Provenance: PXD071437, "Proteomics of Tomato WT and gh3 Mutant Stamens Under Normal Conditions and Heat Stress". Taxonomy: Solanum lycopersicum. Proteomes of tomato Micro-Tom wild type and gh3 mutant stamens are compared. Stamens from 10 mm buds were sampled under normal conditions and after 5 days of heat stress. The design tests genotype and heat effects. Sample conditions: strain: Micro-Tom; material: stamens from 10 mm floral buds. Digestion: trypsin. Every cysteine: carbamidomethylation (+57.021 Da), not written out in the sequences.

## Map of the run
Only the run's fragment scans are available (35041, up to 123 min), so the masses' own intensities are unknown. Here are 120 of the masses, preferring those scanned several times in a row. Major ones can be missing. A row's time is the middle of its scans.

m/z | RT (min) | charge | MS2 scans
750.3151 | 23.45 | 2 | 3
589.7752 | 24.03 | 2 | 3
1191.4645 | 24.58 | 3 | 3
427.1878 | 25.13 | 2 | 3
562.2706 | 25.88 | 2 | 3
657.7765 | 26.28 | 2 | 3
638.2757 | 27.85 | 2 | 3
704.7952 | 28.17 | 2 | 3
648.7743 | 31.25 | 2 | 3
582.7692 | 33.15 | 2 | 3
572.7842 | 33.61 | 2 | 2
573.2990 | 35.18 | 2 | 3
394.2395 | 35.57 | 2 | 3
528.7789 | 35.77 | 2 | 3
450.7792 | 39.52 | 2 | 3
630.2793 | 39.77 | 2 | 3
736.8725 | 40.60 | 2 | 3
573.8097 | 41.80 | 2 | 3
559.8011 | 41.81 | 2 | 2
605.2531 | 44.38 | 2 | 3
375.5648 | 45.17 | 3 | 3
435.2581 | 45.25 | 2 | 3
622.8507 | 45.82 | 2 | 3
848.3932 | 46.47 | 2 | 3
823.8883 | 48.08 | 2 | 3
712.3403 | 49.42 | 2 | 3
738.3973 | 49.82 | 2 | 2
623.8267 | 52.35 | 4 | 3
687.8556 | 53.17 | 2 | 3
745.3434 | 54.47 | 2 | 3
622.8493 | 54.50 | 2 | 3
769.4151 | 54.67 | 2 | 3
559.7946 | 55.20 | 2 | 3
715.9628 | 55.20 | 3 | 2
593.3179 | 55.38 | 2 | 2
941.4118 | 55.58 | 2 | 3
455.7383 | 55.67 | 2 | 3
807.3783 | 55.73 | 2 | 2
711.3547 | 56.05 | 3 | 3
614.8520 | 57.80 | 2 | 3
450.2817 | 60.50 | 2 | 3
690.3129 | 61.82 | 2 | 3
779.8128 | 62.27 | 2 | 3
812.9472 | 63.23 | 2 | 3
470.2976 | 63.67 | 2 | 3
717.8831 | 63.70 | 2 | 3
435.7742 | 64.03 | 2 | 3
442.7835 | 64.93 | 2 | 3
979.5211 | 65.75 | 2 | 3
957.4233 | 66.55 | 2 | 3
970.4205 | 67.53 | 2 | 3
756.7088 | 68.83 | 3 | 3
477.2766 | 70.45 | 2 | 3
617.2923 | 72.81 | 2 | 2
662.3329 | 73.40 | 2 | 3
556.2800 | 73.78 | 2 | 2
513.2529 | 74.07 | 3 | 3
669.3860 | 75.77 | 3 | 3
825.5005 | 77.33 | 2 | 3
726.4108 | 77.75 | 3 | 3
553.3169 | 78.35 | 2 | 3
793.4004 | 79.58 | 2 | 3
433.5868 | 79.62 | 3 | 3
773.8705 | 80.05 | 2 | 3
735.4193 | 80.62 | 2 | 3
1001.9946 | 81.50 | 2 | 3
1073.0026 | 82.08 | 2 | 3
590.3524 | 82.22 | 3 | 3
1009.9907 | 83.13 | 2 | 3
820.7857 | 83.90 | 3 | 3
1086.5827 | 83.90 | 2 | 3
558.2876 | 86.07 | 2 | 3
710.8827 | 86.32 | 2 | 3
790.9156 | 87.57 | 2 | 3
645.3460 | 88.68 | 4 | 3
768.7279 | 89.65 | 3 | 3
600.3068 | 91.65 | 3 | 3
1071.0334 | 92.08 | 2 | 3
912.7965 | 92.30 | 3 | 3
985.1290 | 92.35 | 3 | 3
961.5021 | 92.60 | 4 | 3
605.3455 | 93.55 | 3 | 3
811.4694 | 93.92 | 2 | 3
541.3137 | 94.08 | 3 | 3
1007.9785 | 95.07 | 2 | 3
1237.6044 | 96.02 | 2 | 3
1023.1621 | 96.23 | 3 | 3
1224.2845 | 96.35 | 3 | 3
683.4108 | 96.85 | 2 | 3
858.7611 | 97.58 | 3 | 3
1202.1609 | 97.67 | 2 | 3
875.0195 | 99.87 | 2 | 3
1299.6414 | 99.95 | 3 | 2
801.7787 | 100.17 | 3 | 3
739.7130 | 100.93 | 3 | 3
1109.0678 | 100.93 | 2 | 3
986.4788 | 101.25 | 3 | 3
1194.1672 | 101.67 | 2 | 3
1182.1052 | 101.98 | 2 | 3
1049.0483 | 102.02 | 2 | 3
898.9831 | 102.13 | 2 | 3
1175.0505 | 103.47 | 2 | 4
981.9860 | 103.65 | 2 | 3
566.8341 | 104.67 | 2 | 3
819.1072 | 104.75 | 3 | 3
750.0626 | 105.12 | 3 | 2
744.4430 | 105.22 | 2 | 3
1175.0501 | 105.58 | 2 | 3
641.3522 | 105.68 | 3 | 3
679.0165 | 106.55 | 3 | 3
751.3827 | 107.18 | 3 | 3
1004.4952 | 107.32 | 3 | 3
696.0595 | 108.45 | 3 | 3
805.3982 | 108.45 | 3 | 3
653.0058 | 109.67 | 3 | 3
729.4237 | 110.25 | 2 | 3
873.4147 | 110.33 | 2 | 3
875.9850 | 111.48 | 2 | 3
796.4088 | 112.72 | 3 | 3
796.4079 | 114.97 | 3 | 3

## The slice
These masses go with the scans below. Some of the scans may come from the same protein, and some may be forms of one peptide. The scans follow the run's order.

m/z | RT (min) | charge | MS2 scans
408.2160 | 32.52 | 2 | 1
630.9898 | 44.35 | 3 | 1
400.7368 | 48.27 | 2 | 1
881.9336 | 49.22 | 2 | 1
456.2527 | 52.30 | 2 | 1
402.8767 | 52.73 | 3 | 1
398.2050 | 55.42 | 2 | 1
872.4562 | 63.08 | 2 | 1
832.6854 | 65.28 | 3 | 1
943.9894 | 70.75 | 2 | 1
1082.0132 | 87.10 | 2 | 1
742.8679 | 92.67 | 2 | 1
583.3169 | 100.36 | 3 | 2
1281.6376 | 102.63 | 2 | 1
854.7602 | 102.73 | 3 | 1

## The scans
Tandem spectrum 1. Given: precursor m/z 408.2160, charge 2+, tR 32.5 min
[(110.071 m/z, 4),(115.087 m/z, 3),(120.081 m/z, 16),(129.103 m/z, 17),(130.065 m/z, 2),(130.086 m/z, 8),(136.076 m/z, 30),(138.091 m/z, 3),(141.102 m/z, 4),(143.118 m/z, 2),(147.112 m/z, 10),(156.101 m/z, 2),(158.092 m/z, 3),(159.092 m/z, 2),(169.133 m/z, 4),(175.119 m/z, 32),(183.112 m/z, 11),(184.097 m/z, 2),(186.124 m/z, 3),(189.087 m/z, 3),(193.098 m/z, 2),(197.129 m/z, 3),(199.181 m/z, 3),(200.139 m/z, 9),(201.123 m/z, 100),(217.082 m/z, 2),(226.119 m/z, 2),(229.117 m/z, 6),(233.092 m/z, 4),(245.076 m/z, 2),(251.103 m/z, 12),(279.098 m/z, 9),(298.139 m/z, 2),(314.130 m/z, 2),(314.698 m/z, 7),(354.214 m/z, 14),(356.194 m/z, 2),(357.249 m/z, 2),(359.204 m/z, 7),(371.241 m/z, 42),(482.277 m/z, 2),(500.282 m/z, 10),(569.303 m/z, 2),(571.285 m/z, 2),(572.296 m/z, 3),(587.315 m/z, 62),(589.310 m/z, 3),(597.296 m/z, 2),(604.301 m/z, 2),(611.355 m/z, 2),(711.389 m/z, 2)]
Peptide matches:
* DLSEPVR	moderate, 80%
* other	very weak, 20%
From: Protein transport protein SEC23 (LOC101255494, A0A3Q7GM68), if the peptide is right
Annotation:
201.123 → a2
587.315 → y5
371.241 → y3
175.119 → y1
354.214 → y3-NH3
500.282 → y4
229.117 → b2
169.133 → int(PV-CO)
197.129 → int(PV)
189.087 → int(SE-CO)
158.092 → y1-NH3
298.139 → b3-H2O
217.082 → int(SE)
569.303 → y5-H2O
482.277 → y4-H2O

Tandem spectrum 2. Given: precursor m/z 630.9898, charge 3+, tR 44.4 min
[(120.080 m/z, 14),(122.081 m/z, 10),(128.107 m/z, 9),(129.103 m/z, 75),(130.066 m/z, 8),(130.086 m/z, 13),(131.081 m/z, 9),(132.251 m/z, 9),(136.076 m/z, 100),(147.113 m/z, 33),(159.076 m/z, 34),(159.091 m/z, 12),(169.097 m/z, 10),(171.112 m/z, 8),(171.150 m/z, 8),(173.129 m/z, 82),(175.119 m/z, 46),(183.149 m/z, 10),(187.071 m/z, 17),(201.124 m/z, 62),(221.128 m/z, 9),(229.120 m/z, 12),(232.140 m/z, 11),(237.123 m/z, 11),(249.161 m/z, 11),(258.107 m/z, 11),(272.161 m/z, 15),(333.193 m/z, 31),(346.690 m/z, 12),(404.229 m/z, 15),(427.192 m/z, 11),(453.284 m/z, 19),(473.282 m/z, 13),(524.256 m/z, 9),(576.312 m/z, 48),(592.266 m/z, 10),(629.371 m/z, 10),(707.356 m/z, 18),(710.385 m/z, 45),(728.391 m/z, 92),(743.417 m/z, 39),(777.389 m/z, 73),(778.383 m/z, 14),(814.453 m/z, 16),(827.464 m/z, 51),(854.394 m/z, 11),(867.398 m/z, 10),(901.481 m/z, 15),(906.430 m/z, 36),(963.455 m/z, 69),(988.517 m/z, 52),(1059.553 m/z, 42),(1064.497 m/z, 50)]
Peptide matches:
* KGPAVSSTVTGEGNTTAWK	very strong, 99%
From: Protein transport protein SEC23 (LOC101255494, A0A3Q7GM68)
Annotation:
728.391 → b8
129.103 → y1-H2O
777.389 → y7
963.455 → y9
827.464 → b9
1064.497 → y10
710.385 → b8-H2O
906.430 → y8
147.113 → y1
333.193 → y2
453.284 → b5
404.229 → y3
130.086 → y1-NH3
159.091 → immonium W
169.097 → b2-NH3
Likely also present: SLASSANGVQIGR/2 at m/z 630.34, with y1 175.119, b2 201.124, y2 232.140, b3 272.161, y4 473.282, y6 629.371, y7 743.417, y8 814.453, y9 901.481, y10 988.517, y11 1059.553

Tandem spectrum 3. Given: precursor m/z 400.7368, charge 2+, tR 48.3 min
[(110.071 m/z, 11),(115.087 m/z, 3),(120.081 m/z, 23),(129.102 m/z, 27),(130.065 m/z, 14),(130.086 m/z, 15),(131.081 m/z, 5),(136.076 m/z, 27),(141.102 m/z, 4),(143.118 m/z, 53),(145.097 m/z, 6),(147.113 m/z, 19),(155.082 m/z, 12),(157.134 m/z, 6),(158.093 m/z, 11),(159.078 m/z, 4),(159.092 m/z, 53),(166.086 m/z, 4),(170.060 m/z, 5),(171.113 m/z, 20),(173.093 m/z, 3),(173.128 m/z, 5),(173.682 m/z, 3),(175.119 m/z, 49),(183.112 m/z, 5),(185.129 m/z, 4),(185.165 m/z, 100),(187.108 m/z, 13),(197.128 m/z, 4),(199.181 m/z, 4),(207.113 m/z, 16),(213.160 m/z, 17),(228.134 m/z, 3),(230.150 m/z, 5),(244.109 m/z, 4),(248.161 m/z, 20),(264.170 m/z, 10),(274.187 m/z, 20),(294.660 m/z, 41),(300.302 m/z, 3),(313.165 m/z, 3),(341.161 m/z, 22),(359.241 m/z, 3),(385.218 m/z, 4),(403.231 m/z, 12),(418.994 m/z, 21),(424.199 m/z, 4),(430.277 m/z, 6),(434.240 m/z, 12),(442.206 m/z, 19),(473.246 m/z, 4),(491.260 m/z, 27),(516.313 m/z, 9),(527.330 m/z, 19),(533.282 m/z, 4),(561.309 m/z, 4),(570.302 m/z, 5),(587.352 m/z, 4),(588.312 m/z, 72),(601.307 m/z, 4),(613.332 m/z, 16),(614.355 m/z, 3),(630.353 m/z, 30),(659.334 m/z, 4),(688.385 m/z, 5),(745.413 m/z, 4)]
Peptide matches:
* GLNIEVR	strong, 85%
* LVPGWTK	very weak, 10%
From: UDP-glucuronate decarboxylase (A0A3Q7JEQ6)
Annotation for the leading candidate:
143.118 → a2
175.119 → y1
630.353 → y5
171.113 → b2
274.187 → y2
613.332 → y5-NH3
403.231 → y3
158.093 → y1-NH3
516.313 → y4
385.218 → y3-H2O

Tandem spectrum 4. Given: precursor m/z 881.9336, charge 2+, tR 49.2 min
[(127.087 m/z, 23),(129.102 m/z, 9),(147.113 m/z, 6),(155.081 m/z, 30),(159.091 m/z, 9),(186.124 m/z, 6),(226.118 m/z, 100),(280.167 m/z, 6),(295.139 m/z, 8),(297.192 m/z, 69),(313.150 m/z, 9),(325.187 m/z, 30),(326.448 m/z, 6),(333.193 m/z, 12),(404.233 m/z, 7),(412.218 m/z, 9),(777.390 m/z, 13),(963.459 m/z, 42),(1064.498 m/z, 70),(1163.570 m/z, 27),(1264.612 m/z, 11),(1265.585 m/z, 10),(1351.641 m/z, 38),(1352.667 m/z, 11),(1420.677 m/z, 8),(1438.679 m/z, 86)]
Against scan 2, the neutral mass is about 128.09 Da lighter. Recurring here: that scan's y1, y2, y3, y7, y9 and y10. Moved by the same mass: that scan's b5 to 325.187 (b4 here).
Peptide matches:
* GPAVSSTVTGEGNTTAWK	very strong, 99%
From: Protein transport protein SEC23 (LOC101255494, A0A3Q7GM68)
Annotation:
226.118 → b3
1438.679 → y14
1064.498 → y10
297.192 → a4
963.459 → y9
1351.641 → y13
155.081 → b2
325.187 → b4
1163.570 → y11
127.087 → a2
777.390 → y7
333.193 → y2
1264.612 → y12
412.218 → b5
159.091 → immonium W
129.102 → y1-H2O
1420.677 → y14-H2O
404.233 → y3
147.113 → y1

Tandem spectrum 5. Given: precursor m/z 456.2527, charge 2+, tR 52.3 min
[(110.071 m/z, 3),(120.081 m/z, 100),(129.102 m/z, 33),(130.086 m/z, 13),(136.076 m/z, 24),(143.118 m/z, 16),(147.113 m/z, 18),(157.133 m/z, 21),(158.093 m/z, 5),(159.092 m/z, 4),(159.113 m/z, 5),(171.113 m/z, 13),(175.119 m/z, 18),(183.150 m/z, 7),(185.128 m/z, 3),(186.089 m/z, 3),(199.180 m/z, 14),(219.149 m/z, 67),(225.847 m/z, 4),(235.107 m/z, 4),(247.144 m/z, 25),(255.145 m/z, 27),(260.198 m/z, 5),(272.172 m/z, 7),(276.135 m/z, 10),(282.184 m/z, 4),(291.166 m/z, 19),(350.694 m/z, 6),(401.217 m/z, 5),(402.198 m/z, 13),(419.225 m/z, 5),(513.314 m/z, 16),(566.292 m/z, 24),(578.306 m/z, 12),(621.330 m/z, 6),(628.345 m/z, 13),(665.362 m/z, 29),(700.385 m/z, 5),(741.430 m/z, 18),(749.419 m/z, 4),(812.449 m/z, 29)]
Peptide matches:
* VFVFQGSK	very strong, 99%
From: a variant or close relative of Protein transport protein SEC23 (LOC101255494, A0A3Q7GM68)
Annotation:
120.081 → immonium F
219.149 → a2
129.102 → y1-H2O
665.362 → y6
247.144 → b2
566.292 → y5
291.166 → y3
147.113 → y1
402.198 → y4-NH3
130.086 → y1-NH3
276.135 → int(FQ)
401.217 → y4-H2O
419.225 → y4
158.093 → int(QG-CO)
186.089 → int(QG)

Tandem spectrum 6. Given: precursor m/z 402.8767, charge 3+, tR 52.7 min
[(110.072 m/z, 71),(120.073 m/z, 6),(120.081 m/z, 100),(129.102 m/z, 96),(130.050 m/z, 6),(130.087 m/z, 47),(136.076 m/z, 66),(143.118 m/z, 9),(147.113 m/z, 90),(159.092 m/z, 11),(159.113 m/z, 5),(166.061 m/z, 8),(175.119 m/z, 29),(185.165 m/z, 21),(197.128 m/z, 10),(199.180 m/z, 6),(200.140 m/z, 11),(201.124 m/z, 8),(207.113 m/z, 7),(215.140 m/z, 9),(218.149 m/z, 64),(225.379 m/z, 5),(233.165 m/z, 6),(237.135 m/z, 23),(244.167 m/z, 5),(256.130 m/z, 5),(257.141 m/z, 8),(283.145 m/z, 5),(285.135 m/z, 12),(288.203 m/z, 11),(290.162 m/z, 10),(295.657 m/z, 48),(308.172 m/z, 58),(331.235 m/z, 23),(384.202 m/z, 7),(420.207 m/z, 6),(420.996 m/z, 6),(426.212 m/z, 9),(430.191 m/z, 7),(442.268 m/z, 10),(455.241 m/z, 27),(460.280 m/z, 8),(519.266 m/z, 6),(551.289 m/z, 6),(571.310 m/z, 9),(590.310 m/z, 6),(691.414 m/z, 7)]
Peptide matches:
* AVHFYEELAK	very strong, 98%
From: Protein transport protein SEC23 (LOC101255494, A0A3Q7GM68)
Annotation:
120.081 → immonium F
129.102 → y1-H2O
147.113 → y1
110.072 → immonium H
136.076 → immonium Y
218.149 → y2
308.172 → b3
130.087 → y1-NH3
455.241 → b4
331.235 → y3
237.135 → int(VH)
285.135 → int(HF)
200.140 → y2-H2O
442.268 → y4-H2O
290.162 → b3-H2O
143.118 → a2
571.310 → y5-H2O
460.280 → y4
257.141 → int(HF-CO)
201.124 → y2-NH3
384.202 → int(VHF)

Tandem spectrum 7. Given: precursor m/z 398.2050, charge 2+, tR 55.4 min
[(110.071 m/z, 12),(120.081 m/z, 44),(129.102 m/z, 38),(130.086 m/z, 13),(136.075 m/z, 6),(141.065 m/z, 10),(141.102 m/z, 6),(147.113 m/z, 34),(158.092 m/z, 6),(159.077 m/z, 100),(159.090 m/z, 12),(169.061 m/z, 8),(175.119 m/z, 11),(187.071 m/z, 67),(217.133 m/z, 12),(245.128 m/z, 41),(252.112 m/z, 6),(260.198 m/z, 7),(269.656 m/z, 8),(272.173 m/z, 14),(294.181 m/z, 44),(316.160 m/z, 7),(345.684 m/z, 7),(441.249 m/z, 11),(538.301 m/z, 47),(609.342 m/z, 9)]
Peptide matches:
* DAAPFFK	very strong, 99%
From: Protein transport protein SEC23 (LOC101255494, A0A3Q7GM68)
Annotation:
159.077 → a2
187.071 → b2
538.301 → y4
294.181 → y2
120.081 → immonium F
245.128 → int(PF)
129.102 → y1-H2O
147.113 → y1
130.086 → y1-NH3
217.133 → int(PF-CO)
441.249 → y3
609.342 → y5
269.656 → y4 2+
169.061 → b2-H2O

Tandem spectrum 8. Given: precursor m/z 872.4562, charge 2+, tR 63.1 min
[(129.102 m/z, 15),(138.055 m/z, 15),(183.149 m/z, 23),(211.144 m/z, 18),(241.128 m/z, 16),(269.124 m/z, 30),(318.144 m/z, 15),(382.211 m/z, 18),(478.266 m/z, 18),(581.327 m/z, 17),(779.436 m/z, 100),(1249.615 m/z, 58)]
Peptide matches:
* GNPLLNNNQPTTFSVK	strong, 90%
From: Uncharacterized protein (LOC101265967, A0A3Q7I9N9)
Annotation:
779.436 → y7
1249.615 → y11
269.124 → b3
183.149 → int(PL-CO)
211.144 → int(PL)
382.211 → b4
478.266 → b5-NH3
581.327 → y5
241.128 → a3
129.102 → y1-H2O

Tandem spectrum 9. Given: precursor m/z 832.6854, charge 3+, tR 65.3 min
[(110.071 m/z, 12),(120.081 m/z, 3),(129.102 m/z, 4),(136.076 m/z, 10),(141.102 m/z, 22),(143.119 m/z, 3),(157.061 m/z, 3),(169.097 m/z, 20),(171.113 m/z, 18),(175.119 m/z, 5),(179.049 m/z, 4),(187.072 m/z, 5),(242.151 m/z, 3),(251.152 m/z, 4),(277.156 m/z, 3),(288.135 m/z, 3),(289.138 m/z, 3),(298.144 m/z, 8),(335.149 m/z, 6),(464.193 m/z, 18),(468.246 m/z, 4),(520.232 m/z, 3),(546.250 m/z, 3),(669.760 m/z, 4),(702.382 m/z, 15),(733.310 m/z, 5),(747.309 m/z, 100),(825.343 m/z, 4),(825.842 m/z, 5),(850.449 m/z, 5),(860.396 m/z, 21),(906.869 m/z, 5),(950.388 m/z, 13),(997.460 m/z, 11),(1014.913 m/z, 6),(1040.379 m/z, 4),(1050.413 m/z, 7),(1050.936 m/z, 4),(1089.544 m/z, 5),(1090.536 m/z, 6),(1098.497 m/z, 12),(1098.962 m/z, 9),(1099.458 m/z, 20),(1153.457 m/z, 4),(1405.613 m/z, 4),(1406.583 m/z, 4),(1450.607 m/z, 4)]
Peptide matches:
* LGEPAESYEDFCTHLPADECR	very strong, 99%
From: ADF-H domain-containing protein (LOC101251888, A0A3Q7GNQ9)
Annotation:
747.309 → y6
141.102 → int(PA-CO)
860.396 → y7
169.097 → int(PA)
1099.458 → y18 2+ 13C
171.113 → b2
464.193 → y3
950.388 → y15 2+
1098.497 → y9
110.071 → immonium H
997.460 → y8
136.076 → immonium Y
1098.962 → y18 2+
1050.413 → y17 2+
1014.913 → y16 2+
335.149 → y2
906.869 → y14 2+
187.072 → int(GE)
825.842 → y13 2+ 13C
175.119 → y1
468.246 → b5
251.152 → int(HL)
1405.613 → y11
825.343 → y13 2+
143.119 → a2
120.081 → immonium F

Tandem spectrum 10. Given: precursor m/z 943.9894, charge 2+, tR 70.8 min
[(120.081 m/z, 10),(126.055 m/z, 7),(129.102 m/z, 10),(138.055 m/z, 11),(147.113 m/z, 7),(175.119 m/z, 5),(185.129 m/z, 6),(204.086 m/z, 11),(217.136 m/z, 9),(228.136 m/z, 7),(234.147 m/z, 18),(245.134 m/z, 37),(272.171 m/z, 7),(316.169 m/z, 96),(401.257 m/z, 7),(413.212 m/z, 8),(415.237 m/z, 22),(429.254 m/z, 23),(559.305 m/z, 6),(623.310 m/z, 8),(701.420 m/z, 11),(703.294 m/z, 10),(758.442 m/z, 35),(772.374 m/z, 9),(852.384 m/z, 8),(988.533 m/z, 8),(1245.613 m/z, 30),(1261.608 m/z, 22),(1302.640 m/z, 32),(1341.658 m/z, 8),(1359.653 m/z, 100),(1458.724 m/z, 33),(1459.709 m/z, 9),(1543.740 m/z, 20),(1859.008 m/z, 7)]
Peptide matches:
* IMALVGGPCTEGPGTIVSK	very strong, 99%
From: Protein transport protein SEC23 (LOC101255494, A0A3Q7GM68)
Annotation:
1359.653 → y14
316.169 → b3
245.134 → b2
758.442 → y8
1458.724 → y15
1302.640 → y13
1245.613 → y12
429.254 → b4
415.237 → int(MALV)
234.147 → y2
701.420 → y7
129.102 → y1-H2O
217.136 → a2
1341.658 → y14-H2O
988.533 → y10
623.310 → y12 2+
401.257 → a4
147.113 → y1
185.129 → int(AL)

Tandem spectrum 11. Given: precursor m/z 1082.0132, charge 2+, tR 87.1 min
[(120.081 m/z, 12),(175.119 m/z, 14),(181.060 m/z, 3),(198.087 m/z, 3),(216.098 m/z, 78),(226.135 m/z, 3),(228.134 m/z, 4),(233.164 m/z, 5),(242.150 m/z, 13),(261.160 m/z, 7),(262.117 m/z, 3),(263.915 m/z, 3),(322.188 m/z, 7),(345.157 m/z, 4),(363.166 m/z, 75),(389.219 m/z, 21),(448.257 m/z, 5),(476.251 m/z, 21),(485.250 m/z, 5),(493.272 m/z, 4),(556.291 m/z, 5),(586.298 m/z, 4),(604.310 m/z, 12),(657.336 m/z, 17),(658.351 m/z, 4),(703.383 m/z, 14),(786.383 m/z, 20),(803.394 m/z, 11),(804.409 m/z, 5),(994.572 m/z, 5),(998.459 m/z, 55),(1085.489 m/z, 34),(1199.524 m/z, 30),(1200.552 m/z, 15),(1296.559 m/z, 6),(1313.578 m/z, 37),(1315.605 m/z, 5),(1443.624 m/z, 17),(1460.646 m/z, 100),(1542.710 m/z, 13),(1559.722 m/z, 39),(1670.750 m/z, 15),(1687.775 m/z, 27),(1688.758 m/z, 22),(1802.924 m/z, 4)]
Peptide matches:
* SQFLQVFNNSPDETAYFR	very strong, 99%
From: Protein transport protein SEC23 (LOC101255494, A0A3Q7GM68)
Annotation:
1460.646 → y12
216.098 → b2
363.166 → b3
998.459 → y8
1559.722 → y13
1313.578 → y11
1085.489 → y9
1199.524 → y10
1687.775 → y14
389.219 → int(QFL)
476.251 → b4
786.383 → y6
657.336 → y5
1443.624 → y12-NH3
1670.750 → y14-NH3
703.383 → b6
175.119 → y1
242.150 → int(LQ)
604.310 → b5
120.081 → immonium F
322.188 → y2
261.160 → int(FL)
1296.559 → y11-NH3
233.164 → int(FL-CO)
448.257 → a4
485.250 → y3
556.291 → y4
345.157 → b3-H2O
228.134 → int(QV)
586.298 → b5-H2O
262.117 → int(FN)
198.087 → b2-H2O

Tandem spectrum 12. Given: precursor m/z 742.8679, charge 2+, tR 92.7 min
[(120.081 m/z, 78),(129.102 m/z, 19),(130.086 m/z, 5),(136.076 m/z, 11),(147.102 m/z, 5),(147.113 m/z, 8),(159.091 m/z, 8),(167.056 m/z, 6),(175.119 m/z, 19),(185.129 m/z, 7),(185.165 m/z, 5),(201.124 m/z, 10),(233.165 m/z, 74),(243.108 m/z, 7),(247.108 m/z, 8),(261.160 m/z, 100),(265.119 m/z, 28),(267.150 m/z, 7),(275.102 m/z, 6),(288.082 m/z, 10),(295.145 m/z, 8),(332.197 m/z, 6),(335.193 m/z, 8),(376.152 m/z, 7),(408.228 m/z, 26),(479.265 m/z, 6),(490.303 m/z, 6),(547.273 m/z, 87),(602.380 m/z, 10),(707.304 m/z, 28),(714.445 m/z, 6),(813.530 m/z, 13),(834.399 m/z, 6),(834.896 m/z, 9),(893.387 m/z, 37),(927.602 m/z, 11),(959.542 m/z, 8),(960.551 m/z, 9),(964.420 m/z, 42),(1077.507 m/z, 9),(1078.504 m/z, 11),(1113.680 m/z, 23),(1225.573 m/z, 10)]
Peptide matches:
* IFFIAWCPDTSK	very strong, 99%
From: ADF-H domain-containing protein (LOC101251888, A0A3Q7GNQ9)
Annotation:
261.160 → b2
547.273 → y5
120.081 → immonium F
233.165 → a2
964.420 → y8
893.387 → y7
707.304 → y6
408.228 → b3
129.102 → y1-H2O
1078.504 → y9 13C
1077.507 → y9
295.145 → int(FF)
335.193 → y3
159.091 → immonium W
147.113 → y1
185.129 → int(IA)
267.150 → int(FF-CO)
479.265 → int(FFIA)
332.197 → int(FIA)
130.086 → y1-NH3

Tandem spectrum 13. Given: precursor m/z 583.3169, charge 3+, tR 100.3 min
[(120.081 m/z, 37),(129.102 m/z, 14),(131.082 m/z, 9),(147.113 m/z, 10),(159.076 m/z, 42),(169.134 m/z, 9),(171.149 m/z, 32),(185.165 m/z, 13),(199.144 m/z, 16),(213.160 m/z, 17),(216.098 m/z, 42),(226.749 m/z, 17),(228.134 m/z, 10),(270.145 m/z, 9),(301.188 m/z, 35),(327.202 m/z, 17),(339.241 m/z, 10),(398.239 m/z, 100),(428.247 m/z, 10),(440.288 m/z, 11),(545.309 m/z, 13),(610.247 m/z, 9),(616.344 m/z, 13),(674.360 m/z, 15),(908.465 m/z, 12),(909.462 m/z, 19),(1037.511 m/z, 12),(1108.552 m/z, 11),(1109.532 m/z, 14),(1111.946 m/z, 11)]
Peptide matches:
* TGGLVVLAESFGHSVFK	very strong, 99%
From: Protein transport protein SEC23 (LOC101255494, A0A3Q7GM68)
Annotation:
159.076 → b2
216.098 → b3
120.081 → immonium F
327.202 → int(GGLV)
674.360 → y6
129.102 → y1-H2O
908.465 → y8
1037.511 → y9
1108.552 → y10
428.247 → b5
147.113 → y1
228.134 → int(GGL)
131.082 → a2

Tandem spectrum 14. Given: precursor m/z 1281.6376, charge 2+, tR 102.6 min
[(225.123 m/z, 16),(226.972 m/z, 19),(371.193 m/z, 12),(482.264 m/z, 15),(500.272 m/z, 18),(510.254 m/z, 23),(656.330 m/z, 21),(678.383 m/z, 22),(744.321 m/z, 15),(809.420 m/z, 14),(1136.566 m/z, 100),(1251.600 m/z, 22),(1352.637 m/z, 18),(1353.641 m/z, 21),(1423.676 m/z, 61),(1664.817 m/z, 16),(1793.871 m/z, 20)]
Peptide matches:
* ELDGIQIELQATDPTEMGLDVFK	strong, 90%
From: ADF-H domain-containing protein (LOC101251888, A0A3Q7GNQ9)
Annotation:
1136.566 → y10
1423.676 → y13
510.254 → b5-H2O
678.383 → y6
1251.600 → y11
1353.641 → y12 13C
656.330 → b6
1793.871 → y16
1352.637 → y12
225.123 → b2-H2O
1664.817 → y15
809.420 → y7
371.193 → int(QIE)

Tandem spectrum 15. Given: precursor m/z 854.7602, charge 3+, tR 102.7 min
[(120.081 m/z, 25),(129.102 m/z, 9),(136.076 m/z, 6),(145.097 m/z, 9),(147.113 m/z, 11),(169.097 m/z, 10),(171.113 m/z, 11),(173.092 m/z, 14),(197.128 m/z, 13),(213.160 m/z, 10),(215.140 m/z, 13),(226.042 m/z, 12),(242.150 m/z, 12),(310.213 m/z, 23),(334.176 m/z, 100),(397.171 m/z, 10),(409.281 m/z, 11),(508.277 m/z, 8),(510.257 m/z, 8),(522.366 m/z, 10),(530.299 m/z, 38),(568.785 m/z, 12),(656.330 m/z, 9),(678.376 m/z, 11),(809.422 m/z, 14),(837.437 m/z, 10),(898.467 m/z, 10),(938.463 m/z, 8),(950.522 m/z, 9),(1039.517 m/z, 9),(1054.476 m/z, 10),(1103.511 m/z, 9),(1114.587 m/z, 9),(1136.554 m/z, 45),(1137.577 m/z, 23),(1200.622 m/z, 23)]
The same neutral mass as scan 14, at another charge and at about the same time. Recurring here: scan 14's b6, y6, y7 and y10.
Peptide matches:
* ELDGIQIELQATDPTEMGLDVFK	strong, 90%
From: ADF-H domain-containing protein (LOC101251888, A0A3Q7GNQ9)
Annotation:
1136.554 → y10
120.081 → immonium F
809.422 → y7
215.140 → a2
197.128 → y3 2+
568.785 → y10 2+
147.113 → y1
678.376 → y6
898.467 → b8
397.171 → b4-H2O
129.102 → y1-H2O
1039.517 → y9
656.330 → b6
938.463 → y8
510.257 → b5-H2O
508.277 → y4

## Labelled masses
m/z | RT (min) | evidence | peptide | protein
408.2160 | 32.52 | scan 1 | DLSEPVR (uncertain) | Protein transport protein SEC23 (A0A3Q7GM68), if the peptide is right
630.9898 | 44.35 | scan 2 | KGPAVSSTVTGEGNTTAWK | Protein transport protein SEC23 (A0A3Q7GM68)
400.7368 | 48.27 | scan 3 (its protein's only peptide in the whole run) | GLNIEVR | UDP-glucuronate decarboxylase (A0A3Q7JEQ6) (rests on one peptide)
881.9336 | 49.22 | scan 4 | GPAVSSTVTGEGNTTAWK | Protein transport protein SEC23 (A0A3Q7GM68)
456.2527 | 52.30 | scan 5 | VFVFQGSK | a variant or close relative of Protein transport protein SEC23 (A0A3Q7GM68)
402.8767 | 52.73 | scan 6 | AVHFYEELAK | Protein transport protein SEC23 (A0A3Q7GM68)
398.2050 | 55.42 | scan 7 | DAAPFFK | Protein transport protein SEC23 (A0A3Q7GM68)
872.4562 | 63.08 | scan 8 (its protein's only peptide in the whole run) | GNPLLNNNQPTTFSVK | Uncharacterized protein (A0A3Q7I9N9) (rests on one peptide)
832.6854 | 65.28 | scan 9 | LGEPAESYEDFCTHLPADECR | ADF-H domain-containing protein (A0A3Q7GNQ9)
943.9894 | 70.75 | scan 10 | IMALVGGPCTEGPGTIVSK | Protein transport protein SEC23 (A0A3Q7GM68)
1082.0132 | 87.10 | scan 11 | SQFLQVFNNSPDETAYFR | Protein transport protein SEC23 (A0A3Q7GM68)
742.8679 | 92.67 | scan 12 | IFFIAWCPDTSK | ADF-H domain-containing protein (A0A3Q7GNQ9)
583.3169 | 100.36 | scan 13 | TGGLVVLAESFGHSVFK | Protein transport protein SEC23 (A0A3Q7GM68)
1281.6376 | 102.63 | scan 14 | ELDGIQIELQATDPTEMGLDVFK | ADF-H domain-containing protein (A0A3Q7GNQ9)
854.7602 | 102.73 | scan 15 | ELDGIQIELQATDPTEMGLDVFK | ADF-H domain-containing protein (A0A3Q7GNQ9)

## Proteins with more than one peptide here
- Scans 2, 4, 5, 6, 7, 10, 11 and 13: 8 peptides of Protein transport protein SEC23 (LOC101255494, A0A3Q7GM68) or of its close relatives. Scan 1 may belong here too.
- Scans 9, 12, 14 and 15: 3 peptides of ADF-H domain-containing protein (LOC101251888, A0A3Q7GNQ9). These scans cover residues 44-64, 83-94 and 111-133 of its 137 residues.